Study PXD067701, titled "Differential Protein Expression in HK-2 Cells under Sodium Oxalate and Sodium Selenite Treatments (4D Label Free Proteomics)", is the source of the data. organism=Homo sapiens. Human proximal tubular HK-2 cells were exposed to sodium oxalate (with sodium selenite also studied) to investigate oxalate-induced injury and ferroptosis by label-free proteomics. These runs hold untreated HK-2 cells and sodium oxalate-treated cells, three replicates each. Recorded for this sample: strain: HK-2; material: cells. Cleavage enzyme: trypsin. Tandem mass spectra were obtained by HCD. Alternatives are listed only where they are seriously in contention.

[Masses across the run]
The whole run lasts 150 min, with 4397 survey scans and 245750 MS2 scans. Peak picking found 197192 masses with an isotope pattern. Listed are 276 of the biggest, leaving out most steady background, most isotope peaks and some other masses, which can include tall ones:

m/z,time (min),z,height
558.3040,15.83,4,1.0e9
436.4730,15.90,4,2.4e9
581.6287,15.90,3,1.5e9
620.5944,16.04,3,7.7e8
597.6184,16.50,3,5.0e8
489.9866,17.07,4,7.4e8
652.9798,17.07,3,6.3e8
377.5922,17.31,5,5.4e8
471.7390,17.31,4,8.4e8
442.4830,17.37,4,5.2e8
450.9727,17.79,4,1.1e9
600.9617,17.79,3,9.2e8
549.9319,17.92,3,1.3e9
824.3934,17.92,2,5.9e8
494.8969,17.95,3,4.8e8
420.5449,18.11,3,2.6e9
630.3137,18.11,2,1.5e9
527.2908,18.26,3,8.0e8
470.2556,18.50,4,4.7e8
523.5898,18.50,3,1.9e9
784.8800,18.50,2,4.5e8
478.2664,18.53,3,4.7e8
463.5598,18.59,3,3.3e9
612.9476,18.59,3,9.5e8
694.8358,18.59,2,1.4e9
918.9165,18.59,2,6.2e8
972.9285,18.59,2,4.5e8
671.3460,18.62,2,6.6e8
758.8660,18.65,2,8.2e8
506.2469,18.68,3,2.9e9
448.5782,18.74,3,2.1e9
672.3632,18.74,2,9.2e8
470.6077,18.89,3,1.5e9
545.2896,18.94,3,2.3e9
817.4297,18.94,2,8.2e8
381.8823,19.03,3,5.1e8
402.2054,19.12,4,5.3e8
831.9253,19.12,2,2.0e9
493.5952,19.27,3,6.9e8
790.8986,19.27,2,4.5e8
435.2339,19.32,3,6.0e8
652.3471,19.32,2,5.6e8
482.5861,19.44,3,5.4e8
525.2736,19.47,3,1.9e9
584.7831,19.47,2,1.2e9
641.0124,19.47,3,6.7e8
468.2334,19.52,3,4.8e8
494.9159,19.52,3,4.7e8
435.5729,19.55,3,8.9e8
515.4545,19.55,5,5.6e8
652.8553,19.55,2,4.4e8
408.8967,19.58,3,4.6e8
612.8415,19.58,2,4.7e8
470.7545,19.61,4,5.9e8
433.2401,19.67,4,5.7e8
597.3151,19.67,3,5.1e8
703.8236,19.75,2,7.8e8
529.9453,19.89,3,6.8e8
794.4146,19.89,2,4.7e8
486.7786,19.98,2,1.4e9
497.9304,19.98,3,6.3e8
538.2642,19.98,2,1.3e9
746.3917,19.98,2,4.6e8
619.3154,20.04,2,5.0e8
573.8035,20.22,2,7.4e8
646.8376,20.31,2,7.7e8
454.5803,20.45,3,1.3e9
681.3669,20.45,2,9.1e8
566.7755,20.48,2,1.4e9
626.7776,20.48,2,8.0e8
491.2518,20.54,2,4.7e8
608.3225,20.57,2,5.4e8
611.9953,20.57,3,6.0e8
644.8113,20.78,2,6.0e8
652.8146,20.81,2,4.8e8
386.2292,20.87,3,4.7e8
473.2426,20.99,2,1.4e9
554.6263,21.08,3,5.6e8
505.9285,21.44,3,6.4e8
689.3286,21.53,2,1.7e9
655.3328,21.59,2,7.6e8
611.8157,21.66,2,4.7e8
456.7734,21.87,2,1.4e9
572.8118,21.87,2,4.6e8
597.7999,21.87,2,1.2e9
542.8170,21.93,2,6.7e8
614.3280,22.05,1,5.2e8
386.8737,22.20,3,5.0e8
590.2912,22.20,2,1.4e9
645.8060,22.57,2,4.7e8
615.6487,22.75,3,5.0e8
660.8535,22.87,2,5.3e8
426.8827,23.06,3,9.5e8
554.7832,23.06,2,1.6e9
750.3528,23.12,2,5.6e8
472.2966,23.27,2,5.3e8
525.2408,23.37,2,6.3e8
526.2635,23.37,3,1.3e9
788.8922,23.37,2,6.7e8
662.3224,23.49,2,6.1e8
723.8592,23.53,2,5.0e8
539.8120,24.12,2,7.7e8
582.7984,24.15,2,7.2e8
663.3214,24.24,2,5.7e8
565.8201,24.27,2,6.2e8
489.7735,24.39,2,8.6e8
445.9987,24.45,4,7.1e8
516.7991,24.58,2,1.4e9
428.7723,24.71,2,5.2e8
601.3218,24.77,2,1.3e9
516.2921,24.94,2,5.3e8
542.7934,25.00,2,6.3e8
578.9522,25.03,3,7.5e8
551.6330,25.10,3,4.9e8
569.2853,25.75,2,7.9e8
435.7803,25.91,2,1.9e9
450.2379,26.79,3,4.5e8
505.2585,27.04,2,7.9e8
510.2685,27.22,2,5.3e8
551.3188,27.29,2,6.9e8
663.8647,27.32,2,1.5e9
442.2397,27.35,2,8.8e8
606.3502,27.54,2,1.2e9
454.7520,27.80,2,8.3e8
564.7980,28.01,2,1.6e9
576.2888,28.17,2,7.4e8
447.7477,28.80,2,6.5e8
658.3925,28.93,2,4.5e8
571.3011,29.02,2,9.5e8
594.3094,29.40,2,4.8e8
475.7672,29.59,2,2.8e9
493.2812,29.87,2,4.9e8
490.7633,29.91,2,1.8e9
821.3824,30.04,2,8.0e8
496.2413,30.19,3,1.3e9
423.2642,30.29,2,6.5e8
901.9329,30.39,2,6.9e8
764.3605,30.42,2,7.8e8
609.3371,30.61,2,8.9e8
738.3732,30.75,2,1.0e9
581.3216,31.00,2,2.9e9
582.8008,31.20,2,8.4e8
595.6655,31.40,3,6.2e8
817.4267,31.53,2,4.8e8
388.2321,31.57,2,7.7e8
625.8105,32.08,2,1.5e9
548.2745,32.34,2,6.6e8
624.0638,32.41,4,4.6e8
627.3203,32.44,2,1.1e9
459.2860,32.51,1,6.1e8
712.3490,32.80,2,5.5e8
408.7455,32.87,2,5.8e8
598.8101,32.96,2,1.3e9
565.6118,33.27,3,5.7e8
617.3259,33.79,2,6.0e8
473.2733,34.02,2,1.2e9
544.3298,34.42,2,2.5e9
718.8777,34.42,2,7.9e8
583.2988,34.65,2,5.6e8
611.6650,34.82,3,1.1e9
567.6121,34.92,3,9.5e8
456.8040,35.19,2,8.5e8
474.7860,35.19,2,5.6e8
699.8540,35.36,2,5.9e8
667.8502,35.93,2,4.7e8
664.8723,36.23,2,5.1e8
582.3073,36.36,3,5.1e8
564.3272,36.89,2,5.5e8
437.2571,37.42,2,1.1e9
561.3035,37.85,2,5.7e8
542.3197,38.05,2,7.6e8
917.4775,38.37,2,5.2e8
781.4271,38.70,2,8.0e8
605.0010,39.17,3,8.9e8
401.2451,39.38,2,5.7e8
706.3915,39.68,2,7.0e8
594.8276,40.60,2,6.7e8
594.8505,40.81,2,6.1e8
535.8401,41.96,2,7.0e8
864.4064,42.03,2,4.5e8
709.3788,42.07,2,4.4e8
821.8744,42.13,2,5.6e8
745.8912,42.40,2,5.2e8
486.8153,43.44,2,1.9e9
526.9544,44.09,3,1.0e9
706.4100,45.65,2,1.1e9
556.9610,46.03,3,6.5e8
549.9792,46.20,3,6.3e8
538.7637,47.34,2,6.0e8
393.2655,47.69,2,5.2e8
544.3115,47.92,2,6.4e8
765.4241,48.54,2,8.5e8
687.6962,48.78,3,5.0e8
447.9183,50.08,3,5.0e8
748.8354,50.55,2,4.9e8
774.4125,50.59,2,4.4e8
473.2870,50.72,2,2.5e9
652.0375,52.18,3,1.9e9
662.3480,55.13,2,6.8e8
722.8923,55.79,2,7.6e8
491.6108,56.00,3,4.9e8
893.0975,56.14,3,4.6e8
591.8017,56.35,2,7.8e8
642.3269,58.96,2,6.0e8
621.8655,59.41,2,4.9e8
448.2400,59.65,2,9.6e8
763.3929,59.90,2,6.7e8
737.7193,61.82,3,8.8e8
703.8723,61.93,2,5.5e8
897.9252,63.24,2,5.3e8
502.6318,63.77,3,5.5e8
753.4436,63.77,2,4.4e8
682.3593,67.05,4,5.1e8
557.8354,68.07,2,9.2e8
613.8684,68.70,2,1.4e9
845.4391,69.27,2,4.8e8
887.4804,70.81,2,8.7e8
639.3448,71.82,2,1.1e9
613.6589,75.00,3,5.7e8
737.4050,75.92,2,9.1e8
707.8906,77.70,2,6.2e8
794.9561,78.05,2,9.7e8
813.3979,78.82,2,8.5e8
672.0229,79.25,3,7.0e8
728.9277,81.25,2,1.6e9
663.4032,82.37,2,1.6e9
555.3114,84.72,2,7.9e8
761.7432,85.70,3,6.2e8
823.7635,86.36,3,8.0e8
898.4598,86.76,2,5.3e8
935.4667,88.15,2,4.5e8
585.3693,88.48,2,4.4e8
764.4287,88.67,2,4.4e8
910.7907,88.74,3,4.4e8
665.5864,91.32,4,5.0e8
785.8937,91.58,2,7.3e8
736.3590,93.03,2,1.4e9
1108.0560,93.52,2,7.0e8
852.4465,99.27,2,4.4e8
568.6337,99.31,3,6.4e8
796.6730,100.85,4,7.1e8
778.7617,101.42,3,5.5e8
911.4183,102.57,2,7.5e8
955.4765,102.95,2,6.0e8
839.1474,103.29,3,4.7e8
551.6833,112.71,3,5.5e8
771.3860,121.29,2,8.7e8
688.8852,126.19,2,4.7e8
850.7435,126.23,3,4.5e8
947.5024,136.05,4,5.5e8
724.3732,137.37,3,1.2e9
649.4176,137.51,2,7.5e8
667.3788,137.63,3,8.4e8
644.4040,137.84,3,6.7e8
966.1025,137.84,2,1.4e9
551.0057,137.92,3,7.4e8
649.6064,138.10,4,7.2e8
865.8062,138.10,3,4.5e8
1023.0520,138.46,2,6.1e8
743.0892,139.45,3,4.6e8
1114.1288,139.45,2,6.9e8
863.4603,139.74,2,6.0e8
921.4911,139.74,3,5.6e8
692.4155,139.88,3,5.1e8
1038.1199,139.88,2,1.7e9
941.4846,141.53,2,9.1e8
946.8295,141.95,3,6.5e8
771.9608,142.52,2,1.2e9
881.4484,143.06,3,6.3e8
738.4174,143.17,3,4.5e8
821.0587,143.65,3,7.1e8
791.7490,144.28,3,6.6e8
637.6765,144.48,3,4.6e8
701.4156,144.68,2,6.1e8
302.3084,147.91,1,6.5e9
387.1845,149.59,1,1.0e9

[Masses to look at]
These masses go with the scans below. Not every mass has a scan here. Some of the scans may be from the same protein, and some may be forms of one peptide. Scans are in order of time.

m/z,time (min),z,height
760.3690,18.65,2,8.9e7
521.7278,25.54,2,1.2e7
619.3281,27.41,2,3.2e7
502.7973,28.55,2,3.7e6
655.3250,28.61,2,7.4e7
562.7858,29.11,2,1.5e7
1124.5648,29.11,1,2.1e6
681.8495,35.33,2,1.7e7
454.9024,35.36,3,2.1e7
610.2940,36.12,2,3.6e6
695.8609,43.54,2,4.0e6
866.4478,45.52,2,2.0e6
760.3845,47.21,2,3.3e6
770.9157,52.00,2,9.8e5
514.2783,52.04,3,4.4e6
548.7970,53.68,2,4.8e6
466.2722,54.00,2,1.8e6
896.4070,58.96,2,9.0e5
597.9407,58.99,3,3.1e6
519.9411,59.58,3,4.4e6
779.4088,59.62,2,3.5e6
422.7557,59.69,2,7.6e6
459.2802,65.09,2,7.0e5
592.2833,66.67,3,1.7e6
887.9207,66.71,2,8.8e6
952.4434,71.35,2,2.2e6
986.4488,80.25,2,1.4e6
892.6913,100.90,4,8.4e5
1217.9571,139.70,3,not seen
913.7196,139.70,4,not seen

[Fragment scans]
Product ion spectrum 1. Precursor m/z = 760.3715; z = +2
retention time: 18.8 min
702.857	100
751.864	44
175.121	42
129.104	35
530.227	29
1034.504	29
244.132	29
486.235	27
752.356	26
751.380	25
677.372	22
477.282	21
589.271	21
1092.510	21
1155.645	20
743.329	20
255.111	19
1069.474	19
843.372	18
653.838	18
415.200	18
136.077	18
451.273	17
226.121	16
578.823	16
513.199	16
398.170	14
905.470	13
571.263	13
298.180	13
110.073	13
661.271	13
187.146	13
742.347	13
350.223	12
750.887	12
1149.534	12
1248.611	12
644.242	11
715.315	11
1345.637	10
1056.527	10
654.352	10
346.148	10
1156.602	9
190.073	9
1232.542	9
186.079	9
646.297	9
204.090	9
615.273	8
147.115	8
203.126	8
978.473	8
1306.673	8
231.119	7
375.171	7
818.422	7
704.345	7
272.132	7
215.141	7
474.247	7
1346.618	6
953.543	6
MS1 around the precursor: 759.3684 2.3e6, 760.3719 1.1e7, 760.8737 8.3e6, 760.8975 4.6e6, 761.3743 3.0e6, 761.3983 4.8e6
ID: DRVDENNPEYLR
How sure: very strong, 99%
Source protein: Alpha-adducin (ADD1, P35611)
Annotated peaks:
y11++: 702.857
precursor-NH3++: 751.864
y1+: 175.121
y8+: 1034.504
b4+: 486.235
y5+: 677.372
b2-NH3+: 255.111
b9+: 1069.474
b7+: 843.372
Imm-Y: 136.077
y3+: 451.273
y9+: 1149.534
y10+: 1248.611
b10+: 1232.542

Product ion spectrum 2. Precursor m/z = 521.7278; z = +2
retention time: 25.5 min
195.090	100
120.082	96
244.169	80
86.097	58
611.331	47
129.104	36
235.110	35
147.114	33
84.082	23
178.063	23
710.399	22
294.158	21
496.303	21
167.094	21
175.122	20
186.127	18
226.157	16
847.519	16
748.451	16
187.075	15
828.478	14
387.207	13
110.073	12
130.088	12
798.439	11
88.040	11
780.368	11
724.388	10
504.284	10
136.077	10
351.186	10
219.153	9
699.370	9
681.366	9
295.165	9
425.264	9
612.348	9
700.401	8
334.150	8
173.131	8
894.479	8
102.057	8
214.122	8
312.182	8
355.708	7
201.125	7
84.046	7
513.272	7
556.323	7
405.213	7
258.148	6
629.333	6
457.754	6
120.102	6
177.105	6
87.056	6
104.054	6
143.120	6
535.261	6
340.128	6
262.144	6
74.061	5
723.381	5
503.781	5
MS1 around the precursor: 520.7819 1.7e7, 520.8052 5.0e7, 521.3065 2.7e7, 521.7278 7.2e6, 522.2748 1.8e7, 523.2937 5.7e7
ID: none found

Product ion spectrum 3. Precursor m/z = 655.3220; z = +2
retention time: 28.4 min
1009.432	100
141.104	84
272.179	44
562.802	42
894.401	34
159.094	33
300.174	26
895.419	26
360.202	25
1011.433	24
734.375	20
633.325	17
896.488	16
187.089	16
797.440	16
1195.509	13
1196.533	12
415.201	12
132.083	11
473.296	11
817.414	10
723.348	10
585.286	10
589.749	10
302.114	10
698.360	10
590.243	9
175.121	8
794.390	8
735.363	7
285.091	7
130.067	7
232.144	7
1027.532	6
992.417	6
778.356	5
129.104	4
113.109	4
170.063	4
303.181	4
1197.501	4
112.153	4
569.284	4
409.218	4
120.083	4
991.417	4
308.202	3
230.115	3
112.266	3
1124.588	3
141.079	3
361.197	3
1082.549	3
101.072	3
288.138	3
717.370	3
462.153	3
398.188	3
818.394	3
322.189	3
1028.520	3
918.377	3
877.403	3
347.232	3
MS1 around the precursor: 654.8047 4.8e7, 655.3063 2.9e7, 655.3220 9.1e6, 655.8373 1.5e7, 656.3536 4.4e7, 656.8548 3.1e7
ID: IWDTAGQESFR
How sure: very strong, 99%
Source protein: Ras-related protein Rab-2A (RAB2A, P61019) (or a close relative)
Annotated peaks:
a2+: 272.179
Imm-W: 159.094
b2+: 300.174
y8+: 895.419
y10+: 1196.533
b3+: 415.201
y6+: 723.348
y1+: 175.121
y7+: 794.390
b5-H2O+: 569.284
y3+: 409.218
Imm-F: 120.083
internal TAG: 230.115
Imm-Q: 101.072
y2+: 322.189
y8-H2O+: 877.403

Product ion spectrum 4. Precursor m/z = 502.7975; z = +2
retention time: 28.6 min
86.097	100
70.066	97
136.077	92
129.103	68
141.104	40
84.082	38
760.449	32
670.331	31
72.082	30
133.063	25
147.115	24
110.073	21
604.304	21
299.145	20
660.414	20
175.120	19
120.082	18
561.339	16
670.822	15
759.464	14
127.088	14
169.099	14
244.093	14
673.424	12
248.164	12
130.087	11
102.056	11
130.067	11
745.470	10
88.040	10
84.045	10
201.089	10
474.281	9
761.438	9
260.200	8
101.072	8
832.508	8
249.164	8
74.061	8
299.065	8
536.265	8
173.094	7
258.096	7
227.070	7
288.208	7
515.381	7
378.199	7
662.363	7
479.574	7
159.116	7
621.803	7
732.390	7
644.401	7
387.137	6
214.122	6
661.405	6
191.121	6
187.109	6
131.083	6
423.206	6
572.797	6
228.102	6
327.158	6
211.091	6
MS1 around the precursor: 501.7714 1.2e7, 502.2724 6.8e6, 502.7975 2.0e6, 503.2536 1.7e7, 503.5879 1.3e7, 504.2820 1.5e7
ID: SASVVSVISR
How sure: strong, 90%
Source protein: Dolichyl-diphosphooligosaccharide--protein glycosyltransferase subunit DAD1 (DAD1, P61803)
Annotated peaks:
Imm-L/I: 86.097
Imm-V: 72.082
y6+: 660.414
y1+: 175.120
y5+: 561.339
y7+: 759.464
a2+: 131.083
b3-H2O+: 228.102

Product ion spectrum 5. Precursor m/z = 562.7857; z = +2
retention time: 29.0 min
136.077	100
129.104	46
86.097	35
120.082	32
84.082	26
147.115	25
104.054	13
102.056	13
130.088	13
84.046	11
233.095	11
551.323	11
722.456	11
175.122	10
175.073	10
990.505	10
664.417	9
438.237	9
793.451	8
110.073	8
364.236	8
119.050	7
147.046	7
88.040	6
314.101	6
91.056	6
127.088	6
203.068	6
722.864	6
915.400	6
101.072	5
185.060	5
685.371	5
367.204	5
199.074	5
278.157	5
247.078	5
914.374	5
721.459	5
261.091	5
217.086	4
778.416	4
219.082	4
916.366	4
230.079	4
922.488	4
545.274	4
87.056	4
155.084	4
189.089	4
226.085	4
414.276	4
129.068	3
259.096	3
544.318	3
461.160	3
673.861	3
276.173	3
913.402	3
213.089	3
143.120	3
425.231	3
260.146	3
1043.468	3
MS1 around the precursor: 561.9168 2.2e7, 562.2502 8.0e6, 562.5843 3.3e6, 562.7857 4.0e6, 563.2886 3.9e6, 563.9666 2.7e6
ID: DSEEILAGYK
How sure: very strong, 99%
Source protein: Asparagine--tRNA ligase, cytoplasmic (NARS1, O43776)
Annotated peaks:
Imm-Y: 136.077
y1-H2O+: 129.104
Imm-L/I: 86.097
Imm-K-NH3: 84.082
y1+: 147.115
Imm-E: 102.056
y1-NH3+: 130.088
Imm-E-H2O: 84.046
y5+: 551.323
a2+: 175.073
y6+: 664.417
y4+: 438.237
y7+: 793.451
a1+: 88.040
b3-H2O+: 314.101
b2+: 203.068
b2-H2O+: 185.060
y3+: 367.204
y8+: 922.488
b4+: 461.160

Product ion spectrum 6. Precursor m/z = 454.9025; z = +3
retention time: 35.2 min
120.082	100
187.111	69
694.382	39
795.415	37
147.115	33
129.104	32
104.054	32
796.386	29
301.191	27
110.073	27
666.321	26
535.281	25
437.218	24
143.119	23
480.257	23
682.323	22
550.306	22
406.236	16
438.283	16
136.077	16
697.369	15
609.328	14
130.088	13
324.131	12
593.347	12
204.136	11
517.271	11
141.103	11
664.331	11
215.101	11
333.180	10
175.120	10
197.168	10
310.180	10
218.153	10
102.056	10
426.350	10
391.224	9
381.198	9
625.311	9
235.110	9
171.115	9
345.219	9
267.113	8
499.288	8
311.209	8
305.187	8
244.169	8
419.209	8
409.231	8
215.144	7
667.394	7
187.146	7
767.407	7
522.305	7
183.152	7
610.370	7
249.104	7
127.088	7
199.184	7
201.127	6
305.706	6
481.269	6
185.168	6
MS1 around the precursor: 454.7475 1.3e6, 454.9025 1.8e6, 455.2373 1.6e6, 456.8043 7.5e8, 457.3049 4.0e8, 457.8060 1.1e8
ID: EHGLIFMETSAK
How sure: very strong, 99%
Source protein: Ras-related protein Rab-2A (RAB2A, P61019) (or a close relative)
Annotated peaks:
Imm-F: 120.082
y1+: 147.115
y1-H2O+: 129.104
Imm-M: 104.054
Imm-H: 110.073
y6+: 666.321
y5+: 535.281
b4+: 437.218
b5+: 550.306
y4+: 406.236
b6+: 697.369
y1-NH3+: 130.088
b3+: 324.131
y5-H2O+: 517.271
y2+: 218.153
a1+: 102.056
b2+: 267.113
y3+: 305.187
b4-H2O+: 419.209
b2-H2O+: 249.104
y2-NH3+: 201.127

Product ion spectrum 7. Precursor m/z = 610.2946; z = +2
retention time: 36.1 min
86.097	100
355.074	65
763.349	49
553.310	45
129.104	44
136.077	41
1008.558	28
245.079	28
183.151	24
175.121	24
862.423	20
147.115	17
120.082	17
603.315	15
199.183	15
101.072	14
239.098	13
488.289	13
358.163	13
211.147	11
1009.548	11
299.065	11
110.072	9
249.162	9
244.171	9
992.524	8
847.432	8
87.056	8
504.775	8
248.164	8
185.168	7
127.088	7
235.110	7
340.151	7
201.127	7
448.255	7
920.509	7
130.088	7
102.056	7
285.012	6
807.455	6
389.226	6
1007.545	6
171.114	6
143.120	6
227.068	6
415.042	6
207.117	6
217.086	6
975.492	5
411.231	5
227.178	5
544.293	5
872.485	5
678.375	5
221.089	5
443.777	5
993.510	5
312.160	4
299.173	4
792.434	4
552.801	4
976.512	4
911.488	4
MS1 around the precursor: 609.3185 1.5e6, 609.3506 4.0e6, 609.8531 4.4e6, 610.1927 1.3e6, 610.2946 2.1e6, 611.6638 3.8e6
ID: EDLVC[+57.0215]DVVDR
How sure: very strong, 99%
Source protein: Asparagine--tRNA ligase, cytoplasmic (NARS1, O43776)
Annotated peaks:
Imm-L/I: 86.097
y6+: 763.349
b2+: 245.079
y1+: 175.121
y7+: 862.423
y5+: 603.315
y4+: 488.289
b3+: 358.163
b3-H2O+: 340.151
a1+: 102.056
b2-H2O+: 227.068
a2+: 217.086
y8+: 975.492

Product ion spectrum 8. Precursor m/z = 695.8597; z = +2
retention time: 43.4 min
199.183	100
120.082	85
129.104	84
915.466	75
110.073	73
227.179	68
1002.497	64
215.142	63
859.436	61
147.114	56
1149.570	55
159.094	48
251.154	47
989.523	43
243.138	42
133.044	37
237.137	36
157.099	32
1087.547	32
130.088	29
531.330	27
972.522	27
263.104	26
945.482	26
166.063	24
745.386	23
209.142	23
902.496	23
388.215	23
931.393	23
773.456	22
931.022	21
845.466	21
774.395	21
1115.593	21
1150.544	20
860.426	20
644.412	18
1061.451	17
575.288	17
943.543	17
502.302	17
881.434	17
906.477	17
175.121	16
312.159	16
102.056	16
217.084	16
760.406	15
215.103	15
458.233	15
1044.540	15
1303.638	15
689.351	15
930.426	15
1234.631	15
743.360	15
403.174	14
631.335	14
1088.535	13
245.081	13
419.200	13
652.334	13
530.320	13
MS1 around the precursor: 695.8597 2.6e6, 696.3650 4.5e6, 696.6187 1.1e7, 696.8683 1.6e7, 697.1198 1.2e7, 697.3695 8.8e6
ID: GVFDINNEANGIK
How sure: very strong, 99%
Source protein: Ras-related protein Rab-2A (RAB2A, P61019)
Annotated peaks:
Imm-F: 120.082
a2+: 129.104
y8+: 859.436
y1+: 147.114
b2+: 157.099
y10+: 1087.547
y1-NH3+: 130.088
y9+: 972.522
y7+: 745.386
y5+: 502.302
Imm-E: 102.056
y11+: 1234.631
b4+: 419.200

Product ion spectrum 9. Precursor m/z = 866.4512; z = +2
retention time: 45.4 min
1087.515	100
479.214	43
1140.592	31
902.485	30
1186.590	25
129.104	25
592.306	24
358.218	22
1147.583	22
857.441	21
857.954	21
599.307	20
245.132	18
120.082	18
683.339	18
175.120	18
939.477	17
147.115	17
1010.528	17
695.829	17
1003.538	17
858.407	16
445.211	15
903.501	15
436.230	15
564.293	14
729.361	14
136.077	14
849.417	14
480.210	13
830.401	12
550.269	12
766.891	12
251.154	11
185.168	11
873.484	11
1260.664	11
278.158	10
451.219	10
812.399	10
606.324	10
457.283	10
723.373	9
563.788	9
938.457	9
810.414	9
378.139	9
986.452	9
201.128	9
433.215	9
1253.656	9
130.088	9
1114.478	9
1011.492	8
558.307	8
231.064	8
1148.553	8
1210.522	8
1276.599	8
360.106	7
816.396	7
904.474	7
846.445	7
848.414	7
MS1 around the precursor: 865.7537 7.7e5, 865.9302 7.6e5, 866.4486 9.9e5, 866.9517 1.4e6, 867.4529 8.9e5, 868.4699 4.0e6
ID: C[+39.9949]VVHIHTPAGAAVSAMK
How sure: moderate, 70%
Not ruled out: another sequence or form [very weak, 30%]
Source protein: Alpha-adducin (ADD1, P35611), if the peptide is right
Annotated peaks:
b4+: 479.214
y12+: 1140.592
y10+: 902.485
y1-H2O+: 129.104
b5+: 592.306
precursor-H2O++: 857.441
b12++: 599.307
b14-H2O++: 683.339
y1+: 147.115
y11+: 1003.538
y4+: 436.230
b6+: 729.361
b7+: 830.401
y2+: 278.158
a4+: 451.219
b7-H2O+: 812.399
y6+: 606.324
b11++: 563.788
y13+: 1253.656
y1-NH3+: 130.088

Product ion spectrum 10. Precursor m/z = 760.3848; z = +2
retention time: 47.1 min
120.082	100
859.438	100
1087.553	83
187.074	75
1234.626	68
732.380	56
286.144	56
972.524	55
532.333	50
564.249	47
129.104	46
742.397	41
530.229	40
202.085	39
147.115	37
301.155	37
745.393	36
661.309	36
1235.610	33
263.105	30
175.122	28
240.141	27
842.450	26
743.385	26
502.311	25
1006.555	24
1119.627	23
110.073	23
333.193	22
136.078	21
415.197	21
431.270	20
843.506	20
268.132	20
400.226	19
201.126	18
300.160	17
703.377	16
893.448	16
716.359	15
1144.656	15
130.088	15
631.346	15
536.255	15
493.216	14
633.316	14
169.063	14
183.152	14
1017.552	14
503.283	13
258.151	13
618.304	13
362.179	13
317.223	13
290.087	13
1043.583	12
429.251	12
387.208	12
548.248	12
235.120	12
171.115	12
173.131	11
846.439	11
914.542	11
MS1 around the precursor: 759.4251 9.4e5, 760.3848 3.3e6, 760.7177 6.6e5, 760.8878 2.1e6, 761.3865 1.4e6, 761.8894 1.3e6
Relative to scan 8, this peptide measures about 129.05 Da heavier. Recurring here: scan 8's y1+, y7+, y8+, y9+, y10+ and y11+. Moved by the same mass: that scan's b2+ to 286.144 (b3+ here), b4+ to 548.248 (b5+ here), y5+ to 631.346 (y6+ here).
ID: EGVFDINNEANGIK
How sure: very strong, 99%
Source protein: Ras-related protein Rab-2A (RAB2A, P61019)
Annotated peaks:
Imm-F: 120.082
y8+: 859.438
y10+: 1087.553
b2+: 187.074
y11+: 1234.626
b3+: 286.144
y9+: 972.524
y1-H2O+: 129.104
b5-H2O+: 530.229
y1+: 147.115
y7+: 745.393
internal FD: 263.105
y4+: 431.270
b3-H2O+: 268.132
y1-NH3+: 130.088
y6+: 631.346
b2-H2O+: 169.063
a3+: 258.151
internal VFD: 362.179
y3+: 317.223
b5+: 548.248
internal GI: 171.115

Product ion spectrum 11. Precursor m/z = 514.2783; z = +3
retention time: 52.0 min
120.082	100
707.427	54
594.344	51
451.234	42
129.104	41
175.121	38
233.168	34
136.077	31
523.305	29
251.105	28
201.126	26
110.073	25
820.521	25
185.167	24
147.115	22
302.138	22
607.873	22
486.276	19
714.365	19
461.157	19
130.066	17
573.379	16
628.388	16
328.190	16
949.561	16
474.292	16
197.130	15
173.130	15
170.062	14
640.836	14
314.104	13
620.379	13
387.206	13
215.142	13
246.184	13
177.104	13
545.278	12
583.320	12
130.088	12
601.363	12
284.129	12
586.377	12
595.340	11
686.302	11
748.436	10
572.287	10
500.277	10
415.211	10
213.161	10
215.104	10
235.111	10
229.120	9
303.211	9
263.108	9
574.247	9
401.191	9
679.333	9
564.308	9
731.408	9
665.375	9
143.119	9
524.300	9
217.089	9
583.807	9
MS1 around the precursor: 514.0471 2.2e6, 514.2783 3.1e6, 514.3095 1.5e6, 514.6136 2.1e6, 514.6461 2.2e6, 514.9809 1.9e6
ID: IFDSEEILAGYKR
How sure: very strong, 99%
Source protein: Asparagine--tRNA ligase, cytoplasmic (NARS1, O43776)
Annotated peaks:
Imm-F: 120.082
y6+: 707.427
y5+: 594.344
y1+: 175.121
a2+: 233.168
Imm-Y: 136.077
y4+: 523.305
y7+: 820.521
y12++: 714.365
internal DSEE: 461.157
y8+: 949.561
y11++: 640.836
y10++: 583.320

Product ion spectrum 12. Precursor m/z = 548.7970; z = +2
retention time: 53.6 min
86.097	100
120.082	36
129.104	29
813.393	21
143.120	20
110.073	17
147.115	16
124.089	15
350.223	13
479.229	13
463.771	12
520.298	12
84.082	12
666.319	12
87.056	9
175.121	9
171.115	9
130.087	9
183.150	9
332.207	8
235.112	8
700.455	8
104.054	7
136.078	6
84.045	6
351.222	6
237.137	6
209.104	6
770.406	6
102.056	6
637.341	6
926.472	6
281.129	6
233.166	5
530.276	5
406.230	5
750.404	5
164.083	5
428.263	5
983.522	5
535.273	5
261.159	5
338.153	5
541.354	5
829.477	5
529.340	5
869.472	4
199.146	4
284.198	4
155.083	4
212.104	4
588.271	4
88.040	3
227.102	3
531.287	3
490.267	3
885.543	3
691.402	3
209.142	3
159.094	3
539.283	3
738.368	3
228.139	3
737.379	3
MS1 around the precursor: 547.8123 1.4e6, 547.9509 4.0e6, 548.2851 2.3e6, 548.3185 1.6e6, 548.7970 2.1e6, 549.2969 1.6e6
Relative to scan 6, this peptide measures about 266.11 Da lighter. Recurring here: scan 6's y1+, y4+, y5+ and y6+. Shifted by that mass: that scan's b4+ to 171.115 (b2+ here), b5+ to 284.198 (b3+ here).
ID: GLIFMETSAK
How sure: very strong, 99%
Source protein: Ras-related protein Rab-2A (RAB2A, P61019) (or a close relative)
Annotated peaks:
Imm-L/I: 86.097
Imm-F: 120.082
y1-H2O+: 129.104
y7+: 813.393
a2+: 143.120
y1+: 147.115
Imm-K-NH3: 84.082
y6+: 666.319
b2+: 171.115
y1-NH3+: 130.087
Imm-M: 104.054
Imm-E-H2O: 84.045
Imm-E: 102.056
y8+: 926.472
internal IF-CO: 233.166
y4+: 406.230
y5+: 535.273
internal IF: 261.159
b3+: 284.198

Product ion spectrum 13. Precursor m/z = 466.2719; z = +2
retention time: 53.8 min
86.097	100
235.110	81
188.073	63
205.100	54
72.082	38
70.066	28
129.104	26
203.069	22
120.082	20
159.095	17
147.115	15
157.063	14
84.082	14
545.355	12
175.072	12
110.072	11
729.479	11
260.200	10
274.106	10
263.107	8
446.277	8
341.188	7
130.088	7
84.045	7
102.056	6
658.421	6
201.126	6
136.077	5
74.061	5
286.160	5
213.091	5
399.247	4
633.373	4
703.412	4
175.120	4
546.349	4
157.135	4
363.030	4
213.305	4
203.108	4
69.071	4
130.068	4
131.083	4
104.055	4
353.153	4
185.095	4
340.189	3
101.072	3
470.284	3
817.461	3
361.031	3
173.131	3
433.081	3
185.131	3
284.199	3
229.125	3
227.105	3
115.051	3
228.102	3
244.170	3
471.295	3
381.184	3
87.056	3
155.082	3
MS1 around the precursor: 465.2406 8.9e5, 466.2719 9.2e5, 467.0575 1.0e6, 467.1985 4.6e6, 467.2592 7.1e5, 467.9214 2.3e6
ID: SDAIVWLK
How sure: very strong, 99%
Source protein: Asparagine--tRNA ligase, cytoplasmic (NARS1, O43776)
Annotated peaks:
Imm-L/I: 86.097
Imm-V: 72.082
y1-H2O+: 129.104
b2+: 203.069
Imm-W: 159.095
y1+: 147.115
Imm-K-NH3: 84.082
y4+: 545.355
a2+: 175.072
y6+: 729.479
y2+: 260.200
b3+: 274.106
y3+: 446.277
y1-NH3+: 130.088
y5+: 658.421
internal AIVW: 470.284
internal AIV: 284.199

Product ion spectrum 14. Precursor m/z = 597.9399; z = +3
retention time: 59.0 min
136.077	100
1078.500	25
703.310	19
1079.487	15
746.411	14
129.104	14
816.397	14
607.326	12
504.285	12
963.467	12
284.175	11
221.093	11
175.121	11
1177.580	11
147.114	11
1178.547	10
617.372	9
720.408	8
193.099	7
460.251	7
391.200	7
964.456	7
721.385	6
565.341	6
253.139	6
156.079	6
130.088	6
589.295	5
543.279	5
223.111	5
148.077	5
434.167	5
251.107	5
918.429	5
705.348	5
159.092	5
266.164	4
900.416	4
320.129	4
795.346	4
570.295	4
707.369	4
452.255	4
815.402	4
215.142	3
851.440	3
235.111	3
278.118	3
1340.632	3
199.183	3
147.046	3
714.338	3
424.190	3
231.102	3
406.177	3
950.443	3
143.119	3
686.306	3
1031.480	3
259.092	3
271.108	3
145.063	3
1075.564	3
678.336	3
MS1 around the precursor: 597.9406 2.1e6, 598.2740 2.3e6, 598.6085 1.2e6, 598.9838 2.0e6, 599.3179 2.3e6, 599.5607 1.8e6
ID: YGGSSYVDFLC[+57.0215]C[+57.0215]VHK
How sure: very strong, 99%
Source protein: Protein transport protein Sec24D (SEC24D, O94855)
Annotated peaks:
Imm-Y: 136.077
y8+: 1078.500
y5+: 703.310
y1-H2O+: 129.104
y6+: 816.397
y7+: 963.467
y2+: 284.175
b2+: 221.093
y1+: 147.114
a2+: 193.099
y1-NH3+: 130.088
y4+: 543.279
internal SY-CO: 223.111
internal SY: 251.107
y2-H2O+: 266.164
b3+: 278.118
y10+: 1340.632
y11++: 714.338
internal GS: 145.063

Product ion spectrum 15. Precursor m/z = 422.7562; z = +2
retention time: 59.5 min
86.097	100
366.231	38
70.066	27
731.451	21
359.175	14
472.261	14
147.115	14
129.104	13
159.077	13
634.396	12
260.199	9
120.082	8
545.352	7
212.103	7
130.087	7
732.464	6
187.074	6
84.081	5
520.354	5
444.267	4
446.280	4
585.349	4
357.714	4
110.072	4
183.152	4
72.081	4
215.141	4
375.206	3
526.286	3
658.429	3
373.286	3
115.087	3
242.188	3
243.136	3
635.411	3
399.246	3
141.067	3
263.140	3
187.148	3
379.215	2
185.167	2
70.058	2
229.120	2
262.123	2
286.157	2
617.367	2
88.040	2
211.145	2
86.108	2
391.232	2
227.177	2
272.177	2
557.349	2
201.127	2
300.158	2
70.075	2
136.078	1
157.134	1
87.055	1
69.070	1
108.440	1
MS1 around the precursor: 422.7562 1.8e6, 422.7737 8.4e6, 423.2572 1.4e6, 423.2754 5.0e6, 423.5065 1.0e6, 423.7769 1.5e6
Compared with scan 13, this peptide measures about 87.03 Da lighter. Recurring here: that scan's y1+, y2+, y3+, y4+ and y5+. Shifted by that mass: scan 13's b3+ to 187.074 (b2+ here).
ID: DAIVWLK
How sure: moderate, 70%
Not ruled out: another sequence or form [very weak, 30%]
Source protein: Asparagine--tRNA ligase, cytoplasmic (NARS1, O43776), if the peptide is right
Annotated peaks:
Imm-L/I: 86.097
y1+: 147.115
y1-H2O+: 129.104
a2+: 159.077
y2+: 260.199
y4+: 545.352
y1-NH3+: 130.087
b2+: 187.074
Imm-K-NH3: 84.081
y3+: 446.280
Imm-V: 72.081
y5+: 658.429
y2-H2O+: 242.188
internal IVW: 399.246
a1+: 88.040
b3+: 300.158

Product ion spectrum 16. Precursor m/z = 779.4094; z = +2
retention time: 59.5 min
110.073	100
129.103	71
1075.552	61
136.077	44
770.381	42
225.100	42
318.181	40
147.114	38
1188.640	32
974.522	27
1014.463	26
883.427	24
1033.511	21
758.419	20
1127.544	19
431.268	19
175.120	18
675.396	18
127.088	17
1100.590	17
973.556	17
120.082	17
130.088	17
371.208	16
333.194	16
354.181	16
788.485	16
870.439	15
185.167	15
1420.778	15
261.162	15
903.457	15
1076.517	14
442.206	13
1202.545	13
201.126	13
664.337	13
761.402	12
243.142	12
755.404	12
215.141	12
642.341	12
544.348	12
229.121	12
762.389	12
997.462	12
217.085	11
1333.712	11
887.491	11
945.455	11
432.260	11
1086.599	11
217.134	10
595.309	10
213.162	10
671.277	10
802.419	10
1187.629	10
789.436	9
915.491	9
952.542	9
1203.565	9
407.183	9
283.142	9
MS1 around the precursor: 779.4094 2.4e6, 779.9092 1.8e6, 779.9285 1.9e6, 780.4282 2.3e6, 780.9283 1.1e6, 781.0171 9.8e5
ID: HSNSNMVIMLIGNK
How sure: very strong, 99%
Source protein: Ras-related protein Rab-2A (RAB2A, P61019)
Annotated peaks:
Imm-H: 110.073
y1-H2O+: 129.103
b2+: 225.100
y3+: 318.181
y1+: 147.114
b9+: 1014.463
b8+: 883.427
b10+: 1127.544
y4+: 431.268
y6+: 675.396
y1-NH3+: 130.088
y7+: 788.485
y2+: 261.162
b8++: 442.206
y5+: 544.348
y12+: 1333.712

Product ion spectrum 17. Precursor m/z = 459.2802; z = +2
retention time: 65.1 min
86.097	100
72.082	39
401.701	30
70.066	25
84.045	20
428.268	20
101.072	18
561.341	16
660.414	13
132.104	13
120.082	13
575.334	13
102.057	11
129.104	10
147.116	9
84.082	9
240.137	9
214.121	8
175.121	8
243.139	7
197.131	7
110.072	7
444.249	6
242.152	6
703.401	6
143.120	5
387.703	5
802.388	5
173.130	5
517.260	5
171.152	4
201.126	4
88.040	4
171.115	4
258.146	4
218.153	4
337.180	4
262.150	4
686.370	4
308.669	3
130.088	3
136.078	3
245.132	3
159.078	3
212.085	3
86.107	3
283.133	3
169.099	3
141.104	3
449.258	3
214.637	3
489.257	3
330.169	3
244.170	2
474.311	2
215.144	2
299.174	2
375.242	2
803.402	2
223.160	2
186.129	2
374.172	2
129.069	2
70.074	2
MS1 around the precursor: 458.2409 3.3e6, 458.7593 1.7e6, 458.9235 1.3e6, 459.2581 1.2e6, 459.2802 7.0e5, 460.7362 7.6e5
Relative to scan 4, this peptide measures about 87.03 Da lighter. Shared peaks include scan 4's y1+, y5+ and y6+.
ID: ASVVSVISR
How sure: very strong, 99%
Source protein: Dolichyl-diphosphooligosaccharide--protein glycosyltransferase subunit DAD1 (DAD1, P61803)
Annotated peaks:
Imm-L/I: 86.097
Imm-V: 72.082
y5+: 561.341
y6+: 660.414
b3-H2O+: 240.137
y1+: 175.121
b5+: 444.249
b3+: 258.146
y2+: 262.150
y2-NH3+: 245.132
b2+: 159.078
y4+: 474.311
y3+: 375.242

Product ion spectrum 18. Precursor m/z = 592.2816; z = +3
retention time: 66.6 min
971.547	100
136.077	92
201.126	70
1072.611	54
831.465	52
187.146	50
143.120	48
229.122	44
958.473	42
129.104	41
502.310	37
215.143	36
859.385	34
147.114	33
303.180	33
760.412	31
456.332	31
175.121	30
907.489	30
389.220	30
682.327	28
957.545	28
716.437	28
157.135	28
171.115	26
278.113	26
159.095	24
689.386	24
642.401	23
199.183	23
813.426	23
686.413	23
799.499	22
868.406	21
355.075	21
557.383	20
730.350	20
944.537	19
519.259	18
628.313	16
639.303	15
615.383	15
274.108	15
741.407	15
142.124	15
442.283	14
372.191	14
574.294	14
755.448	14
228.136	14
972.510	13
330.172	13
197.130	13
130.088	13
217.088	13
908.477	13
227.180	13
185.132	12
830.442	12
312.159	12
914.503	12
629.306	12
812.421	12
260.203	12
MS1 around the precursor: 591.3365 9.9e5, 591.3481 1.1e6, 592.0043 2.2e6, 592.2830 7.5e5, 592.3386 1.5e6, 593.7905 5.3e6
ID: GIDPTPYYWYTDQR
How sure: strong, 85%
Not ruled out: another sequence or form [very weak, 15%]
Source protein: Asparagine--tRNA ligase, cytoplasmic (NARS1, O43776)
Annotated peaks:
Imm-Y: 136.077
a2+: 143.120
y2+: 303.180
y1+: 175.121
y5+: 682.327
b2+: 171.115
Imm-W: 159.095
y6+: 868.406
y4+: 519.259

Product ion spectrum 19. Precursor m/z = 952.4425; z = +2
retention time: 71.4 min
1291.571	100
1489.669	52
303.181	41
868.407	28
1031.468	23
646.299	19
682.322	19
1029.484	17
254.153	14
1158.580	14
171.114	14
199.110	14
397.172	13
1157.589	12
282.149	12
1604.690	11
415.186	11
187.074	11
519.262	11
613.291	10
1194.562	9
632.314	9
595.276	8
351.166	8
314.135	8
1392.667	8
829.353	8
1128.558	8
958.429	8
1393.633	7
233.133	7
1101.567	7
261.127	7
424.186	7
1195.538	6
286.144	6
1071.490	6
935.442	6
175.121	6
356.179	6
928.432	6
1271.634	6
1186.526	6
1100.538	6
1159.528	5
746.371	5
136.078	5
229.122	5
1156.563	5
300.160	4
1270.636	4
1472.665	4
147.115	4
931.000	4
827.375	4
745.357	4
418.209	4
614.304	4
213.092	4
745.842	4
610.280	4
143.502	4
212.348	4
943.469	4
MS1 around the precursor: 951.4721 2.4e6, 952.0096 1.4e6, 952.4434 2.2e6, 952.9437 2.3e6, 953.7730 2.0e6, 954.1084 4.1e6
Against scan 18, this peptide measures about 129.05 Da heavier. Recurring here: that scan's y1+, y2+, y4+, y5+ and y6+. Shifted by that mass: that scan's b2+ to 300.160 (b3+ here).
ID: EGIDPTPYYWYTDQR
How sure: very strong, 99%
Source protein: Asparagine--tRNA ligase, cytoplasmic (NARS1, O43776)
Annotated peaks:
y9+: 1291.571
y11+: 1489.669
y2+: 303.181
y6+: 868.407
y7+: 1031.468
y9++: 646.299
y5+: 682.322
internal GI: 171.114
internal PT: 199.110
b4-H2O+: 397.172
b3-H2O+: 282.149
y12+: 1604.690
b4+: 415.186
b2+: 187.074
y4+: 519.262
b6+: 613.291
b6-H2O+: 595.276
internal DPT: 314.135
internal PY-CO: 233.133
internal PY: 261.127
internal GID: 286.144
y1+: 175.121
Imm-Y: 136.078
internal ID: 229.122
b3+: 300.160
y11-NH3+: 1472.665
y11++: 745.357
y3+: 418.209

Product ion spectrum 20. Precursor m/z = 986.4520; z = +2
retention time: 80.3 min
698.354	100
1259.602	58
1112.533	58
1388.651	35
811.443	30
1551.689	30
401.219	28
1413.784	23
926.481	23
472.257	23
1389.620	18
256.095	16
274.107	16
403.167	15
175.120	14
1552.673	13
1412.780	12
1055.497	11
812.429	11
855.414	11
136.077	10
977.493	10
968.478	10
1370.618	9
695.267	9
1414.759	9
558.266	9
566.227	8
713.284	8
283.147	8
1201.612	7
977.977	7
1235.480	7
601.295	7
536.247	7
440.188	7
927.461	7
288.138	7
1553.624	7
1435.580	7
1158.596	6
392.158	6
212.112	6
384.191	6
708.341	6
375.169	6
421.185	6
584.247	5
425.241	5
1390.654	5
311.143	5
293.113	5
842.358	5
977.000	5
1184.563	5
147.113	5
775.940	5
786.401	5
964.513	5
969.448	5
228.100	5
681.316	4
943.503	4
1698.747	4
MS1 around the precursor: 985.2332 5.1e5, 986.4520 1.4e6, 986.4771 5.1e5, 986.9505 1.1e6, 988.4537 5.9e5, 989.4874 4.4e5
ID: DGTFYEFGEDIPEAPER
How sure: very strong, 99%
Source protein: Asparagine--tRNA ligase, cytoplasmic (NARS1, O43776)
Annotated peaks:
y6+: 698.354
y11+: 1259.602
y10+: 1112.533
y12+: 1388.651
y7+: 811.443
y13+: 1551.689
y3+: 401.219
y8+: 926.481
y4+: 472.257
b3-H2O+: 256.095
b3+: 274.107
b4-H2O+: 403.167
y1+: 175.120
y9+: 1055.497
Imm-Y: 136.077
y12-H2O+: 1370.618
b6-H2O+: 695.267
b5-H2O+: 566.227
b6+: 713.284
internal FY-CO: 283.147
y5+: 601.295
internal FYE: 440.188
y3-NH3+: 384.191
b5+: 584.247
internal FY: 311.143
b7-H2O+: 842.358
y6-NH3+: 681.316

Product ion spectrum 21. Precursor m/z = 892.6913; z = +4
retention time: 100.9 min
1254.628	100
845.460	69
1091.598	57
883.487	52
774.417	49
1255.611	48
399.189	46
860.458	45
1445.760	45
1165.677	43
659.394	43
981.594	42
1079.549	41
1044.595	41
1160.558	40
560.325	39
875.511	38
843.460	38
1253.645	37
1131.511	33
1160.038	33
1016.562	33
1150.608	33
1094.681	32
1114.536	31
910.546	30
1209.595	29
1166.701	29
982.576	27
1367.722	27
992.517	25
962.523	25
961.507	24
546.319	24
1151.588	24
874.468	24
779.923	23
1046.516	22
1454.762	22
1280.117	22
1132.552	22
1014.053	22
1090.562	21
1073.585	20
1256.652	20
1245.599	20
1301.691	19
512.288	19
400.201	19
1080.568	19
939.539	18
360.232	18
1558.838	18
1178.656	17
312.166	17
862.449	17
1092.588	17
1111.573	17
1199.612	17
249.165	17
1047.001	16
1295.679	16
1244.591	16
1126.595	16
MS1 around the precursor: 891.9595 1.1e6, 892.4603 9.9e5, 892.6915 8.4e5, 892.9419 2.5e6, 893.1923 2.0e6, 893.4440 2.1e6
ID: VQFQINSHATEWSPSHPGEDAVASFADVGWVAK
How sure: strong, 90%
Source protein: Mitochondrial fission regulator 1 (MTFR1, Q15390)
Annotated peaks:
y8+: 845.460
y7+: 774.417
b11+: 1255.611
y6+: 659.394
y10+: 1079.549
y5+: 560.325
b21++: 1160.038
y11+: 1150.608
b22++: 1209.595
y9+: 992.517
b24-NH3++: 1280.117
b10+: 1126.595

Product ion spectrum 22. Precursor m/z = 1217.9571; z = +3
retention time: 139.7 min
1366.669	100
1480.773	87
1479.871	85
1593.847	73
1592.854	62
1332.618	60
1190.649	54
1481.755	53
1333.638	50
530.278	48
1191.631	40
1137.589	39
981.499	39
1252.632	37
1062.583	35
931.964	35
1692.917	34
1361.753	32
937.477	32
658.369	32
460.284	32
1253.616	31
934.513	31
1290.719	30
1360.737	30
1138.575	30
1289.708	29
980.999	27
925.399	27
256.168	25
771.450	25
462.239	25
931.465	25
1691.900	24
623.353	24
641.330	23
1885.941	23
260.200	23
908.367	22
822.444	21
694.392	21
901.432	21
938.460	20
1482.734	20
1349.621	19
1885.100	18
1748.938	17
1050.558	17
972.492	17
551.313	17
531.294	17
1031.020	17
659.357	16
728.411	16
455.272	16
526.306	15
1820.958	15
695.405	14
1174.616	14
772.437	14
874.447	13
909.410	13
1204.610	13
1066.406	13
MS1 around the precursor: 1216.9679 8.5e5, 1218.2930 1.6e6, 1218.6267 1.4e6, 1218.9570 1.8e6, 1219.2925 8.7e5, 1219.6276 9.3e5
ID: LAAAQADMESSKEPGLFDVVIINDSLDQAYAELK
How sure: strong, 90%
Source protein: Guanylate kinase (GUK1, Q16774)
Annotated peaks:
y12+: 1366.669
y14+ iso1: 1593.847
y14+: 1592.854
b13+: 1332.618
b23-H2O++: 1191.631
y10+: 1137.589
y11+: 1252.632
y15+ iso1: 1692.917
y8+: 937.477
y4+: 460.284
b3+: 256.168
y15+: 1691.900
y5+: 623.353
b7+: 641.330
y2+: 260.200
y7+: 822.444
y6+: 694.392
b9+: 901.432
y12-NH3+: 1349.621
y9+: 1050.558
b5+: 455.272
b6+: 526.306

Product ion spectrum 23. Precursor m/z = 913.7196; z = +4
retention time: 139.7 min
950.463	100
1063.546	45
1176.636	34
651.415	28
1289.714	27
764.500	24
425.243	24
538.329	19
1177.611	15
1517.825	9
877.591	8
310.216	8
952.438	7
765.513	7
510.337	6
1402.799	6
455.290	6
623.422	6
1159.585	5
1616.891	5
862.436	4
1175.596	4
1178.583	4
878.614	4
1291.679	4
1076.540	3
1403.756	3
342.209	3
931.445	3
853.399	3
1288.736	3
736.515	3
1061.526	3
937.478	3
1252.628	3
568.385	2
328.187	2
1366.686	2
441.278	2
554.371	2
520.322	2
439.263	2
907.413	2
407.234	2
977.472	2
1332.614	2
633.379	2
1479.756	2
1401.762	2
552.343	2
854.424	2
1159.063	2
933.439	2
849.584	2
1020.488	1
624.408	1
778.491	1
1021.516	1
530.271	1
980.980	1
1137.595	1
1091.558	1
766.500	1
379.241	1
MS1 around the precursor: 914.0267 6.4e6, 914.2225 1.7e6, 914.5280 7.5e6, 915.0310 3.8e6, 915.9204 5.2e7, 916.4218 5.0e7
Same neutral mass as scan 22, in a different charge state and at about the same time. Shared peaks include that scan's b13+, y8+, y10+, y11+ and y12+.
ID: LAAAQADMESSKEPGLFDVVIINDSLDQAYAELK
How sure: weak, 60%
Not ruled out: another sequence or form [weak, 40%]
Source protein: Guanylate kinase (GUK1, Q16774), if the peptide is right
Annotated peaks:
b18++: 931.445
y8+: 937.478
y11+: 1252.628
y12+: 1366.686
b13+: 1332.614
y13+: 1479.756
b20-H2O++: 1021.516
b19++: 980.980
y10+: 1137.595

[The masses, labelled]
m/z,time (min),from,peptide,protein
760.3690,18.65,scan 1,DRVDENNPEYLR,ADD1
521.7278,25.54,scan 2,unknown,-
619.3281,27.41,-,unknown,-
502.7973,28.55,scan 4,SASVVSVISR,DAD1
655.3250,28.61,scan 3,IWDTAGQESFR,RAB2A (or a close relative)
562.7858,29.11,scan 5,DSEEILAGYK,NARS1
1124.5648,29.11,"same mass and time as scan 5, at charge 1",DSEEILAGYK,NARS1
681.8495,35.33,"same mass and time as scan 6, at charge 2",EHGLIFMETSAK,RAB2A (or a close relative)
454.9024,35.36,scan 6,EHGLIFMETSAK,RAB2A (or a close relative)
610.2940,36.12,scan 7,EDLVC[+57.0215]DVVDR,NARS1
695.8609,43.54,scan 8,GVFDINNEANGIK,RAB2A
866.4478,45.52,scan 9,C[+39.9949]VVHIHTPAGAAVSAMK (uncertain),"ADD1, if the peptide is right"
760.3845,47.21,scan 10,EGVFDINNEANGIK,RAB2A
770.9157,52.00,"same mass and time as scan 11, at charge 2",IFDSEEILAGYKR,NARS1
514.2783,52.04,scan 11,IFDSEEILAGYKR,NARS1
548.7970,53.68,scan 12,GLIFMETSAK,RAB2A (or a close relative)
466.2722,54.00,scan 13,SDAIVWLK,NARS1
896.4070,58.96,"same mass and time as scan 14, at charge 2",YGGSSYVDFLC[+57.0215]C[+57.0215]VHK,SEC24D
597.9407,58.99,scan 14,YGGSSYVDFLC[+57.0215]C[+57.0215]VHK,SEC24D
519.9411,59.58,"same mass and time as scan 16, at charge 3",HSNSNMVIMLIGNK,RAB2A
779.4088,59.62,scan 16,HSNSNMVIMLIGNK,RAB2A
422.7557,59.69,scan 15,DAIVWLK (uncertain),"NARS1, if the peptide is right"
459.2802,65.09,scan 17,ASVVSVISR,DAD1
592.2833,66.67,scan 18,GIDPTPYYWYTDQR,NARS1
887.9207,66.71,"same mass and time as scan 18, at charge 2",GIDPTPYYWYTDQR,NARS1
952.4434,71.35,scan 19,EGIDPTPYYWYTDQR,NARS1
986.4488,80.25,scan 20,DGTFYEFGEDIPEAPER,NARS1
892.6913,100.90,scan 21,VQFQINSHATEWSPSHPGEDAVASFADVGWVAK,MTFR1
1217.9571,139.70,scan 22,LAAAQADMESSKEPGLFDVVIINDSLDQAYAELK,GUK1
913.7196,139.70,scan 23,LAAAQADMESSKEPGLFDVVIINDSLDQAYAELK (uncertain),"GUK1, if the peptide is right"

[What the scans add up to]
- Scans 3, 6, 8, 10, 12 and 16: 6 peptides of Ras-related protein Rab-2A (RAB2A, P61019). These scans cover residues 59-69, 107-120, 140-151 and 173-186 of its 212 residues. 3 of the peptides could also come from a close relative.
- Scans 4 and 17: 2 peptides of Dolichyl-diphosphooligosaccharide--protein glycosyltransferase subunit DAD1 (DAD1, P61803). These scans cover residues 2-11 of its 113 residues.
- Scans 5, 7, 11, 13, 18, 19 and 20: 7 peptides of Asparagine--tRNA ligase, cytoplasmic (NARS1, O43776). These scans cover residues 355-364, 394-401, 409-425 and 479-506 of its 548 residues. Scan 15 may belong here too.